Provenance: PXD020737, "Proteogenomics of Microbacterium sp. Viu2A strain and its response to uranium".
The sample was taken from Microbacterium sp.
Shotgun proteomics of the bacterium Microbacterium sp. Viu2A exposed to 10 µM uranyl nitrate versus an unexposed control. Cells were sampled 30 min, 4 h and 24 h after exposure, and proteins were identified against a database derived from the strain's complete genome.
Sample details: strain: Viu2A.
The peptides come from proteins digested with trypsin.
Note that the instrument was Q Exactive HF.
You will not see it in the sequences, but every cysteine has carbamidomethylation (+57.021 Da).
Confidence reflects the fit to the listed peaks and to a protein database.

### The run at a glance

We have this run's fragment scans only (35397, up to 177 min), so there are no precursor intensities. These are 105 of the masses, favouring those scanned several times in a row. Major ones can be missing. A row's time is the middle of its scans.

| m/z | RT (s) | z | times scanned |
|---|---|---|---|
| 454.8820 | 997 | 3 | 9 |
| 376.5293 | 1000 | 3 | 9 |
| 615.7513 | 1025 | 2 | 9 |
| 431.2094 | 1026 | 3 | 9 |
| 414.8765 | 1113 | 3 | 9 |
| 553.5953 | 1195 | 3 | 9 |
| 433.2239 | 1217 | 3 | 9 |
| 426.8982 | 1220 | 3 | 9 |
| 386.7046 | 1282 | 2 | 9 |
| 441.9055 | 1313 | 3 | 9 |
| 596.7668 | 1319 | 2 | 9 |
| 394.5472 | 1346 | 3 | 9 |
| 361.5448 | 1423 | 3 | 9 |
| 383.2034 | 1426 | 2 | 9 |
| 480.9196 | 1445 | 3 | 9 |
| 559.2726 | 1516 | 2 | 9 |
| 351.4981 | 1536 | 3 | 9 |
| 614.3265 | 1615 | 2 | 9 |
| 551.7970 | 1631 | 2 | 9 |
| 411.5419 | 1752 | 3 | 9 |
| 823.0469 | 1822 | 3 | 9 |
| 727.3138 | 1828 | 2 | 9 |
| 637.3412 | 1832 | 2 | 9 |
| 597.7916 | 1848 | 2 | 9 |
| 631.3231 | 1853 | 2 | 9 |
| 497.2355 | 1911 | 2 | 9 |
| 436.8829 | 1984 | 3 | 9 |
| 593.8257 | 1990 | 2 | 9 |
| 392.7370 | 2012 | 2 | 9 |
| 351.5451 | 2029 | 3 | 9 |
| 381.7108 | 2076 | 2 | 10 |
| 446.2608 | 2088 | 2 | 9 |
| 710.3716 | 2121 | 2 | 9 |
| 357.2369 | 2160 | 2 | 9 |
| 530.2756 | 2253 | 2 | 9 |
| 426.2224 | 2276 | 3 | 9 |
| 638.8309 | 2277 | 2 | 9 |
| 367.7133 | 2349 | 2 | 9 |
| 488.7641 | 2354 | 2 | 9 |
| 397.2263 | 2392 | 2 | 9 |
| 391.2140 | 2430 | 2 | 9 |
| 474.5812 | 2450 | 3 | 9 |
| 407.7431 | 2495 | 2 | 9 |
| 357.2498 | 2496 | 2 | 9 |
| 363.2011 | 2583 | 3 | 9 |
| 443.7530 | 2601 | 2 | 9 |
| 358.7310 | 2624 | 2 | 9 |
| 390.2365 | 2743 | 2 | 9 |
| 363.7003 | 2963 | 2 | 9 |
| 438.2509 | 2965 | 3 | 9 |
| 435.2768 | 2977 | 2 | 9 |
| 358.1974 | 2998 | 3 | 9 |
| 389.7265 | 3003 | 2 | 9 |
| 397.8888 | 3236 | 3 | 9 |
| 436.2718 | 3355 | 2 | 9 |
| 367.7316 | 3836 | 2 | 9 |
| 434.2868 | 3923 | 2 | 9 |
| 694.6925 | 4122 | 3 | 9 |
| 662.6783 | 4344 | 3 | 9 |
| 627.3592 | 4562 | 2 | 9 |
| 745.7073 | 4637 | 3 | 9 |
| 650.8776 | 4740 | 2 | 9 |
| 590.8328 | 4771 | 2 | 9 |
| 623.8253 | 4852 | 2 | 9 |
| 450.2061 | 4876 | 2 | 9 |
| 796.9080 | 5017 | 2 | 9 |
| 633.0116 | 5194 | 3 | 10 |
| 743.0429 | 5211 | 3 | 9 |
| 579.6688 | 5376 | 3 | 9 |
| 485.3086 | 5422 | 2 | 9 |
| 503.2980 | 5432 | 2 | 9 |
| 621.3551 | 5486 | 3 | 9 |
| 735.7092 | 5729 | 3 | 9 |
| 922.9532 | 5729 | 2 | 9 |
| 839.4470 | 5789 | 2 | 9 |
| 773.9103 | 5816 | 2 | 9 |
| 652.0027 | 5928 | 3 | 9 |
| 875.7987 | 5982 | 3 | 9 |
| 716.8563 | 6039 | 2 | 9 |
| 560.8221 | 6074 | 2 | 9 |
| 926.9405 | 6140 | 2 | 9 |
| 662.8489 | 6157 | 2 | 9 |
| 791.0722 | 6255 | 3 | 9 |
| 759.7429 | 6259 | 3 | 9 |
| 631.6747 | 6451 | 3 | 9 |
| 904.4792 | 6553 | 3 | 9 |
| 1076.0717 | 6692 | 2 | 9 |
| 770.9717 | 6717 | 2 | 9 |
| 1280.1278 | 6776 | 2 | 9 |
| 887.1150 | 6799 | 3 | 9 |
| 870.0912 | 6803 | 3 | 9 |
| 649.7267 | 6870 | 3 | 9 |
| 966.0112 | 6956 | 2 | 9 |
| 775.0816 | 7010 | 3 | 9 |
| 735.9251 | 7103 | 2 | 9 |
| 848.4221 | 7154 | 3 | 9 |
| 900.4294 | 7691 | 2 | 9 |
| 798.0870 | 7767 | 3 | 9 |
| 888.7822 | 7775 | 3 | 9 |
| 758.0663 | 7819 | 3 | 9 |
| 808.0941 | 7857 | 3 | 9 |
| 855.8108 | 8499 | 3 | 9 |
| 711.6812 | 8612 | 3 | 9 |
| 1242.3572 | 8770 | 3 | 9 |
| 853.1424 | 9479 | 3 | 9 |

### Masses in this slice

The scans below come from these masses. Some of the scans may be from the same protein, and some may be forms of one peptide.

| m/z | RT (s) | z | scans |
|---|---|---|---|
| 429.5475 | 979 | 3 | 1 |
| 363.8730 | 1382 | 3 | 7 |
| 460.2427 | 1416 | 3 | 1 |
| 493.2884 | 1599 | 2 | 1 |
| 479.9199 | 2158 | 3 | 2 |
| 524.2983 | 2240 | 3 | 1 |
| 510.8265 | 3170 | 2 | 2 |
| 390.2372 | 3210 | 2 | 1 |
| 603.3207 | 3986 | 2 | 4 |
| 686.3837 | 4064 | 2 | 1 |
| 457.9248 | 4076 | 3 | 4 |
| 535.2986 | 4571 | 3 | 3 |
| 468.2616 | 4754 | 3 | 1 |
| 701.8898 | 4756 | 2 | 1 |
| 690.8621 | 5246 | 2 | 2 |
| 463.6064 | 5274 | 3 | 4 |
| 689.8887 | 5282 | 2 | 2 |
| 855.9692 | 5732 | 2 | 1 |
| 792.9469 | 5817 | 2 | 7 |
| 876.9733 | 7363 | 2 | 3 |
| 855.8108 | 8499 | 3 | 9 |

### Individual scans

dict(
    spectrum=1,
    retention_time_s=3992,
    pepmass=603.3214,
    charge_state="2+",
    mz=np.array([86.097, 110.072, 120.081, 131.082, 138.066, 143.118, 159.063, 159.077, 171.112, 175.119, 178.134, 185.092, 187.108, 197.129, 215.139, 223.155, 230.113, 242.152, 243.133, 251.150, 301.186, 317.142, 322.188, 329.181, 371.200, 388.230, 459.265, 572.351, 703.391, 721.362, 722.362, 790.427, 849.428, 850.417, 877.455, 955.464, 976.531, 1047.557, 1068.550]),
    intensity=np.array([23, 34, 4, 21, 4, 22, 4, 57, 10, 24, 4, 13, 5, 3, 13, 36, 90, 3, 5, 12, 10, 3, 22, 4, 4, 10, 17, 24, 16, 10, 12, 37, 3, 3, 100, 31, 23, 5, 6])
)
Proposed peptides:
#1 SAAVSSMLAAAAR (0.99)
Peaks accounted for:
- y1, 175.119
- y4, 388.230
- y5, 459.265
- y6, 572.351
- y7, 703.391
- y8, 790.427
- y9, 877.455
- y10, 976.531
- y11, 1047.557
- b2, 159.077
- b3, 230.113
- b4, 329.181
- y4-NH3, 371.200
- a2, 131.082
- a4, 301.186
- int(AV-CO), 143.118
- int(AV), 171.112
- int(VS), 187.108
- int(AAV), 242.152
- imm(L/I), 86.097

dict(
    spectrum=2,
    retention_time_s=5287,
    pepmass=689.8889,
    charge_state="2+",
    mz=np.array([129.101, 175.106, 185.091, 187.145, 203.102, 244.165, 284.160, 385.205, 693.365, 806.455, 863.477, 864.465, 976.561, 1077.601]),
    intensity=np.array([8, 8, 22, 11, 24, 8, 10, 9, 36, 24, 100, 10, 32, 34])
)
Proposed peptides:
#1 TTVTLGLASAAFAR (0.90)
Peaks accounted for:
- y7, 693.365
- y8, 806.455
- y9, 863.477
- y10, 976.561
- y11, 1077.601
- b2, 203.102
- b2-H2O, 185.091
- b3-H2O, 284.160
- b4-H2O, 385.205
- a2, 175.106

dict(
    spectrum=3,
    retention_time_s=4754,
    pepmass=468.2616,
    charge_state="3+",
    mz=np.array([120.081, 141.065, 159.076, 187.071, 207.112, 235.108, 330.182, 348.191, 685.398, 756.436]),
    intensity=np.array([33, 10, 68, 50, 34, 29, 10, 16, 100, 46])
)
Proposed peptides:
#1 DALSFLAPADRVK (0.90)
Peaks accounted for:
- y6, 685.398
- y7, 756.436
- b2, 187.071
- a2, 159.076
- int(SF-CO), 207.112
- int(SF), 235.108
- int(LSF-H2O), 330.182
- int(LSF), 348.191
- imm(F), 120.081

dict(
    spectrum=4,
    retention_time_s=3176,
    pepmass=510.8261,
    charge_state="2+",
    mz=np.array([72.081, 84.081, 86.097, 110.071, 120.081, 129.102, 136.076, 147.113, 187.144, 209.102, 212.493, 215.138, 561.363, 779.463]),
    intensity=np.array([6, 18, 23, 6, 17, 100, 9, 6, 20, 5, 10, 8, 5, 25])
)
Proposed peptides:
#1 IKAFTLTVK (0.90)
Peaks accounted for:
- y1, 147.113
- y5, 561.363
- y7, 779.463
- y1-H2O, 129.102
- imm(V), 72.081
- imm(K-NH3), 84.081
- imm(L/I), 86.097
- imm(F), 120.081

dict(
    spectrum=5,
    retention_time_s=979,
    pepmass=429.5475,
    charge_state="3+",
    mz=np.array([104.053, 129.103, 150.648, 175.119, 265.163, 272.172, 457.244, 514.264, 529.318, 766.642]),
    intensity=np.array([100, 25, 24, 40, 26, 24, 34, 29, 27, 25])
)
Proposed peptides:
#1 MQNPATDTRPR (0.99)
Peaks accounted for:
- y1, 175.119
- y2, 272.172
- y4, 529.318
- y4++, 265.163
- y8++, 457.244
- y9++, 514.264
- imm(M), 104.053

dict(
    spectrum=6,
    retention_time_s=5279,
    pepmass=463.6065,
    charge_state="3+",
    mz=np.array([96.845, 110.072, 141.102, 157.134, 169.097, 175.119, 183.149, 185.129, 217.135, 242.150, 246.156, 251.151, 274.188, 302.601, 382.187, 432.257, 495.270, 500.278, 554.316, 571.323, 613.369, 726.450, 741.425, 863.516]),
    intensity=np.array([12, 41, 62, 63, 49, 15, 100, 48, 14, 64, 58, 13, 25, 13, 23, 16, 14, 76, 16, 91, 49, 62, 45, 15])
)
Proposed peptides:
#1 APIPFHLLPEVR (0.99)
Peaks accounted for:
- y1, 175.119
- y2, 274.188
- y4, 500.278
- y5, 613.369
- y6, 726.450
- y7, 863.516
- y7++, 432.257
- y9++, 554.316
- b2, 169.097
- a2, 141.102
- int(HL), 251.151
- int(PFH), 382.187
- int(IPFH), 495.270
- imm(H), 110.072

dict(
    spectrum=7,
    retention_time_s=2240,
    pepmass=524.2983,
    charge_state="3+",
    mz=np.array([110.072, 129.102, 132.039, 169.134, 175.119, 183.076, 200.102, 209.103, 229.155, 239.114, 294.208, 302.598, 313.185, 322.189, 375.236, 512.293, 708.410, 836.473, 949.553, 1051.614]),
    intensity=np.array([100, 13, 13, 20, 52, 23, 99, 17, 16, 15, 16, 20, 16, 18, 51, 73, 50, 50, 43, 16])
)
Proposed peptides:
#1 AQLAHTLGAPVHTVR (0.99)
Peaks accounted for:
- y1, 175.119
- y3, 375.236
- y4, 512.293
- y6, 708.410
- y8, 836.473
- y9, 949.553
- b2, 200.102
- b3, 313.185
- b2-NH3, 183.076
- int(AH), 209.103
- int(HT), 239.114
- imm(H), 110.072

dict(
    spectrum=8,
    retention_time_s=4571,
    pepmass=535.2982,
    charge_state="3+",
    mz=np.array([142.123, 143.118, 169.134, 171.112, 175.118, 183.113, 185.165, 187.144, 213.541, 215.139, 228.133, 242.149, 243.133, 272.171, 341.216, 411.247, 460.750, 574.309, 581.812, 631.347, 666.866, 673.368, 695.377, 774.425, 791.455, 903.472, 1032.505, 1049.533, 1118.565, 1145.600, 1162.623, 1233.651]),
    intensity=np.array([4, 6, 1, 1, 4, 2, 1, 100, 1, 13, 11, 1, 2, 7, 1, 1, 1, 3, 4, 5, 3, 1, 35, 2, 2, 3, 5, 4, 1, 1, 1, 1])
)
Proposed peptides:
#1 TIGAVLEETVYRPR (0.99)
Peaks accounted for:
- y1, 175.118
- y2, 272.171
- y6, 791.455
- y7++, 460.750
- y8, 1049.533
- y9, 1162.623
- y9++, 581.812
- y10++, 631.347
- y12++, 695.377
- b2, 215.139
- b12++, 666.866
- y3-NH3, 411.247
- y4-NH3, 574.309
- y6-NH3, 774.425
- y7-NH3, 903.472
- y8-NH3, 1032.505
- y9-NH3, 1145.600
- a2, 187.144
- int(IG-CO), 143.118
- int(IG), 171.112
- int(GAV), 228.133
- int(IGA), 242.149
- int(LE), 243.133
- int(IGAV), 341.216

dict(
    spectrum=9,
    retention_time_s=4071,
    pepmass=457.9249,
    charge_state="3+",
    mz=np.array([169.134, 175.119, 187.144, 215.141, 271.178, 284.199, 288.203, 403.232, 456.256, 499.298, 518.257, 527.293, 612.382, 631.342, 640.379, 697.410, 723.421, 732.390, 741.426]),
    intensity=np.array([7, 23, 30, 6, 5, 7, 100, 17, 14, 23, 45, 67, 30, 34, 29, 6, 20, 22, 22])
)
Proposed peptides:
#1 RLEGALTIDDLR (0.99)
Peaks accounted for:
- y1, 175.119
- y2, 288.203
- y3, 403.232
- y4, 518.257
- y5, 631.342
- y6, 732.390
- b4, 456.256
- b5, 527.293
- b6, 640.379
- b7, 741.426
- y2-NH3, 271.178
- b7-H2O, 723.421
- a5, 499.298
- a6, 612.382
- int(LT-CO), 187.144
- int(LT), 215.141

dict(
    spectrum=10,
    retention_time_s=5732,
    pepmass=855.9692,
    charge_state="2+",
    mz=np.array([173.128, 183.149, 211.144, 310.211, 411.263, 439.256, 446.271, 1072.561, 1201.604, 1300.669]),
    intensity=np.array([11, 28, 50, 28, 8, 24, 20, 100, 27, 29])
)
Proposed peptides:
#1 SIPLVEPTALEDGTLR (0.90)
Peaks accounted for:
- y4, 446.271
- y10, 1072.561
- y11, 1201.604
- y12, 1300.669
- b4, 411.263
- a2, 173.128
- int(IP-CO), 183.149
- int(IP), 211.144
- int(PLV), 310.211
- int(PLVE), 439.256

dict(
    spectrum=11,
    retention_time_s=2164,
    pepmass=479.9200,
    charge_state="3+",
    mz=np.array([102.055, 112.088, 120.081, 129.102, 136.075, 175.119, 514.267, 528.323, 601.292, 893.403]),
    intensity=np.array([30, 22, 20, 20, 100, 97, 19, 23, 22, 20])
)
Proposed peptides:
#1 DREISYELTRR (0.90)
Peaks accounted for:
- y1, 175.119
- b4, 514.267
- b5, 601.292
- b7, 893.403
- y4-NH3, 528.323
- imm(E), 102.055
- imm(R-NH3), 112.088
- imm(Y), 136.075

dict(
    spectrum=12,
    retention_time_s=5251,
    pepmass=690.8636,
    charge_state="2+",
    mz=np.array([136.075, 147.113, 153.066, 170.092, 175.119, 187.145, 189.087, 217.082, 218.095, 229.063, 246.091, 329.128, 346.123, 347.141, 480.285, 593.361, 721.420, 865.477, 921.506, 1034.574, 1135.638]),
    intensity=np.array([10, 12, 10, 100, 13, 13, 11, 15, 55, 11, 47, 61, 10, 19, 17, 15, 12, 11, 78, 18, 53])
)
Proposed peptides:
#1 NMTIAEQLGYLK (0.99)
Peaks accounted for:
- y1, 147.113
- y4, 480.285
- y5, 593.361
- y6, 721.420
- y8, 921.506
- y9, 1034.574
- y10, 1135.638
- b2, 246.091
- b3, 347.141
- b2-NH3, 229.063
- b3-H2O, 329.128
- a2, 218.095
- imm(Y), 136.075

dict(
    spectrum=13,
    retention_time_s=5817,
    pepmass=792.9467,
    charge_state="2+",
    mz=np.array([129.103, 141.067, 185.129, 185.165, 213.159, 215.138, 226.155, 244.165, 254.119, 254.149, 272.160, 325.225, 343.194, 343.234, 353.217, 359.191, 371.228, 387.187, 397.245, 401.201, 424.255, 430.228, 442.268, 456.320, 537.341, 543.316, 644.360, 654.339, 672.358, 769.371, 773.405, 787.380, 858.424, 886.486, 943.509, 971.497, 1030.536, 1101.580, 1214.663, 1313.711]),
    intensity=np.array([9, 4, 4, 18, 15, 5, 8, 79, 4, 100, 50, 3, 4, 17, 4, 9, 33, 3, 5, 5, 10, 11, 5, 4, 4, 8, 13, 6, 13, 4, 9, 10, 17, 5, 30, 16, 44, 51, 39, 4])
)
Proposed peptides:
#1 GTLVLASGIETLADPK (0.99)
Peaks accounted for:
- y2, 244.165
- y3, 359.191
- y4, 430.228
- y5, 543.316
- y6, 644.360
- y7, 773.405
- y8, 886.486
- y9, 943.509
- y10, 1030.536
- y11, 1101.580
- y12, 1214.663
- b3, 272.160
- b4, 371.228
- y1-H2O, 129.103
- y2-H2O, 226.155
- b2-H2O, 141.067
- b3-H2O, 254.149
- b4-H2O, 353.217
- b6-H2O, 537.341
- a4, 343.234
- int(LA), 185.129
- int(LV-CO), 185.165
- int(LV), 213.159
- int(TL), 215.138
- int(SGIE), 387.187
- int(GIET), 401.201

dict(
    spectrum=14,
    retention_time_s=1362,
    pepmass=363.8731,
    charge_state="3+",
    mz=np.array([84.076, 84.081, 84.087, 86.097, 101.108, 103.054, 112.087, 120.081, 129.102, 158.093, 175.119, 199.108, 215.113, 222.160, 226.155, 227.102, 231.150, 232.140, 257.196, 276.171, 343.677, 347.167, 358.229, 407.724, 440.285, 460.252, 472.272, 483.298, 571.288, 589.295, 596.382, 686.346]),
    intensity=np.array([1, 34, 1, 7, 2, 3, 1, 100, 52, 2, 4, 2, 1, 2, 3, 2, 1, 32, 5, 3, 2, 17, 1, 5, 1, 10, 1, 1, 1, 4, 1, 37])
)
Proposed peptides:
#1 FKKPELDGR (0.99)
Peaks accounted for:
- y1, 175.119
- y2, 232.140
- y3, 347.167
- y4, 460.252
- y5, 589.295
- y6, 686.346
- y6++, 343.677
- y7++, 407.724
- b2, 276.171
- y1-NH3, 158.093
- y2-NH3, 215.113
- y5-H2O, 571.288
- int(PE-CO), 199.108
- int(KP), 226.155
- int(PE), 227.102
- int(KK), 257.196
- imm(K-NH3), 84.081
- imm(L/I), 86.097
- imm(K), 101.108
- imm(R-NH3), 112.087
- imm(F), 120.081

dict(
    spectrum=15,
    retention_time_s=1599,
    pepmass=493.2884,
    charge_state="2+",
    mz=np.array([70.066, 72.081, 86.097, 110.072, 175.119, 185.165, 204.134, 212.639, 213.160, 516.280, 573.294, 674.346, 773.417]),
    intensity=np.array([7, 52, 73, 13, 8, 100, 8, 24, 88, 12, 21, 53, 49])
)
Proposed peptides:
#1 VLVTGPSGAGK (0.99)
Peaks accounted for:
- y2, 204.134
- y6, 516.280
- y7, 573.294
- y8, 674.346
- y9, 773.417
- b2, 213.160
- a2, 185.165
- imm(P), 70.066
- imm(V), 72.081
- imm(L/I), 86.097

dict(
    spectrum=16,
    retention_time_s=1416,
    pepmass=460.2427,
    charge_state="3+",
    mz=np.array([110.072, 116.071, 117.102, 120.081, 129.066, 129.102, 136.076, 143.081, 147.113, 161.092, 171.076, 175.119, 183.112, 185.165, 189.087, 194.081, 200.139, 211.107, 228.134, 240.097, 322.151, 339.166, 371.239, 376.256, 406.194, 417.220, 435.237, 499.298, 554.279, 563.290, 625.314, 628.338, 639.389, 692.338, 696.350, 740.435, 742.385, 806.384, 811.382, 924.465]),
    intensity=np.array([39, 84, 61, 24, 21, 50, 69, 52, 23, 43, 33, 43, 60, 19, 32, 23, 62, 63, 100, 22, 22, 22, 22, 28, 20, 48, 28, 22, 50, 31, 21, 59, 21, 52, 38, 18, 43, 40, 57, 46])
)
Proposed peptides:
#1 VQQVIDAAHANGR (0.75)
#2 VQQVLDAAHANGR (0.25)
The I/L forms fit the peaks equally well.
Peaks accounted for, assuming the first:
- y1, 175.119
- y4, 417.220
- y5, 554.279
- y6, 625.314
- y7, 696.350
- y8, 811.382
- y8++, 406.194
- y9, 924.465
- b2, 228.134
- b2-NH3, 211.107
- b3-NH3, 339.166
- a2, 200.139
- imm(H), 110.072

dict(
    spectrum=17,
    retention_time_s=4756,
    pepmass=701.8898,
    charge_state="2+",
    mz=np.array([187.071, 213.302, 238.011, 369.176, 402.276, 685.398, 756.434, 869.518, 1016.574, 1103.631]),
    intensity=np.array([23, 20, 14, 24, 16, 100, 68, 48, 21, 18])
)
The same neutral mass as scan 3, in a different charge state and at about the same time. The peaks in common include that scan's b2, y6 and y7.
Proposed peptides:
#1 DALSFLAPADRVK (0.99)
Peaks accounted for:
- y3, 402.276
- y6, 685.398
- y7, 756.434
- y8, 869.518
- y9, 1016.574
- y10, 1103.631
- b2, 187.071
- b4-H2O, 369.176

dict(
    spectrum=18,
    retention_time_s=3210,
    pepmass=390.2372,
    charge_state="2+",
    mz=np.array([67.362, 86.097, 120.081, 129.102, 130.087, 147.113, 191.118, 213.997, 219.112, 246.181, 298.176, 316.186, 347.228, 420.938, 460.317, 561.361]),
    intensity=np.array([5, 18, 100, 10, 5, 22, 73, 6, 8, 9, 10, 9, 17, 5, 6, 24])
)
Proposed peptides:
#1 AFTLTVK (0.99)
Peaks accounted for:
- y1, 147.113
- y2, 246.181
- y3, 347.228
- y4, 460.317
- y5, 561.361
- b2, 219.112
- y1-H2O, 129.102
- y1-NH3, 130.087
- a2, 191.118
- int(TLT-H2O), 298.176
- int(TLT), 316.186
- imm(L/I), 86.097
- imm(F), 120.081

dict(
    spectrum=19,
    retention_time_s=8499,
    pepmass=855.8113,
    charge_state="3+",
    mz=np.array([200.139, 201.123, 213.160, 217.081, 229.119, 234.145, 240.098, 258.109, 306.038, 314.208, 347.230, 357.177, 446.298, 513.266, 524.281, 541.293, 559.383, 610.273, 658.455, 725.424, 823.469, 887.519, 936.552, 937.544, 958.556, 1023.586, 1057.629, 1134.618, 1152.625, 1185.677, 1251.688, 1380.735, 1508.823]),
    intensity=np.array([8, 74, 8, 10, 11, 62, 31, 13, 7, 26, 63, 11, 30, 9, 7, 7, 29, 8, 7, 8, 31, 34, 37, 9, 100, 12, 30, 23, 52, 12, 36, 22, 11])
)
Proposed peptides:
#1 TVLVSSHVLSEVEQVADNVLVLSK (0.99)
Peaks accounted for:
- y2, 234.145
- y3, 347.230
- y4, 446.298
- y5, 559.383
- y6, 658.455
- y8, 887.519
- y9, 958.556
- y10, 1057.629
- y11, 1185.677
- b2, 201.123
- b3, 314.208
- b8, 823.469
- b9, 936.552
- b10, 1023.586
- b11, 1152.625
- b12, 1251.688
- b13, 1380.735
- b11-H2O, 1134.618
- int(VL), 213.160
- int(SE), 217.081
- int(EV), 229.119
- int(EQ-H2O), 240.098
- int(EQ), 258.109
- int(VEQ), 357.177

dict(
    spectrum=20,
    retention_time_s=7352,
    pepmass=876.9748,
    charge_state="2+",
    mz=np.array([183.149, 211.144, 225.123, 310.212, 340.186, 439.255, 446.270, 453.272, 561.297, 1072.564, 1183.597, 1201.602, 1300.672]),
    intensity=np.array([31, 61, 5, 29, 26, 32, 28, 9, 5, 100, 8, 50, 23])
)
Compared with scan 10, this peptide measures about 42.01 Da heavier. Shared peaks include scan 10's y4, y10, y11 and y12. Moved by the same mass: that scan's b4 to 453.272.
Proposed peptides:
#1 (ac)-SIPLVEPTALEDGTLR (0.90)
Peaks accounted for:
- y4, 446.270
- y5, 561.297
- y10, 1072.564
- y11, 1201.602
- y12, 1300.672
- b3, 340.186
- b4, 453.272
- y11-H2O, 1183.597
- b2-H2O, 225.123
- int(IP-CO), 183.149
- int(IP), 211.144
- int(PLV), 310.212
- int(PLVE), 439.255

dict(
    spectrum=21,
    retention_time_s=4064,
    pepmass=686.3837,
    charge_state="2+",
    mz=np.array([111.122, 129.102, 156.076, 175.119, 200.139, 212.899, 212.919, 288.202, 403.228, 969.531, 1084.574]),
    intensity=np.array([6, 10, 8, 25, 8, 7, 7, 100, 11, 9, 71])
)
Same neutral mass as scan 9, in a different charge state and at about the same time. Shared peaks include scan 9's y1, y2 and y3.
Proposed peptides:
#1 RLEGALTIDDLR (0.90)
Peaks accounted for:
- y1, 175.119
- y2, 288.202
- y3, 403.228
- b9, 969.531

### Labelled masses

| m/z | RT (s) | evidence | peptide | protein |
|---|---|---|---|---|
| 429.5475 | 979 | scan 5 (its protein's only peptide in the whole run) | MQNPATDTRPR | DUF3093 domain-containing protein (A0A4Y4B8P0) (rests on one peptide) |
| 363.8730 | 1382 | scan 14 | FKKPELDGR | Alpha-hydroxy-acid oxidizing protein (A0ACD4B3F7) |
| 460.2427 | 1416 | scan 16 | VQQVIDAAHANGR (I or L uncertain) | rnj |
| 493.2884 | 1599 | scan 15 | VLVTGPSGAGK | Thiol reductant ABC exporter subunit CydC (A0A4Y4B8A7) |
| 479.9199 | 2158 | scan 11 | DREISYELTRR | Alpha-hydroxy-acid oxidizing protein (A0ACD4B3F7) |
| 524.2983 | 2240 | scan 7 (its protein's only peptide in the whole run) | AQLAHTLGAPVHTVR | Malate dehydrogenase (A0ACD4B7D2) (rests on one peptide) |
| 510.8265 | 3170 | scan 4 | IKAFTLTVK | rnj |
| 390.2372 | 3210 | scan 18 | AFTLTVK | rnj |
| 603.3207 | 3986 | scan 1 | SAAVSSMLAAAAR | ATP-binding cassette domain-containing protein (A0AAJ6AMQ3) |
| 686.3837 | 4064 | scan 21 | RLEGALTIDDLR | Alpha-hydroxy-acid oxidizing protein (A0ACD4B3F7) |
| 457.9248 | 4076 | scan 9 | RLEGALTIDDLR | Alpha-hydroxy-acid oxidizing protein (A0ACD4B3F7) |
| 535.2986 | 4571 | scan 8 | TIGAVLEETVYRPR | ATP-binding cassette domain-containing protein (A0AAJ6AMQ3) |
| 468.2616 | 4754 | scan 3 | DALSFLAPADRVK | trpC1 |
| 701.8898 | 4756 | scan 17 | DALSFLAPADRVK | trpC1 |
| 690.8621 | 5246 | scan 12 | NMTIAEQLGYLK | rnj |
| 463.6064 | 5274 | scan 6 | APIPFHLLPEVR | Alpha-hydroxy-acid oxidizing protein (A0ACD4B3F7) |
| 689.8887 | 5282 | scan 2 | TTVTLGLASAAFAR | ParA family protein (A0ACD4BA50) |
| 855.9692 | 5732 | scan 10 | SIPLVEPTALEDGTLR | rnj |
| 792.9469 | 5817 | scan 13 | GTLVLASGIETLADPK | ATP-binding cassette domain-containing protein (A0AAJ6AMQ3) |
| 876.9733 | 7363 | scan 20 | (ac)-SIPLVEPTALEDGTLR | rnj |
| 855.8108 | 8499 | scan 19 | TVLVSSHVLSEVEQVADNVLVLSK | ATP-binding cassette domain-containing protein (A0AAJ6AMQ3) |

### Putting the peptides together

- Scans 1, 8, 13 and 19: 4 peptides of ATP-binding cassette domain-containing protein (PWF71_15430, A0AAJ6AMQ3, Microbacterium maritypicum). These scans cover residues 79-92, 184-223 and 554-566 of its 666 residues.
- Scans 4, 10, 12, 16, 18 and 20: 5 peptides of Ribonuclease J (rnj, A0A4Y4BDZ1, Microbacterium maritypicum). These scans cover residues 2-17, 121-129, 245-257 and 269-280 of its 558 residues.
- Scans 6, 9, 11, 14 and 21: 4 peptides of Alpha-hydroxy-acid oxidizing protein (NMQ05_13940, A0ACD4B3F7, Microbacterium maritypicum). These scans cover residues 18-26, 29-40, 164-174 and 308-319 of its 419 residues.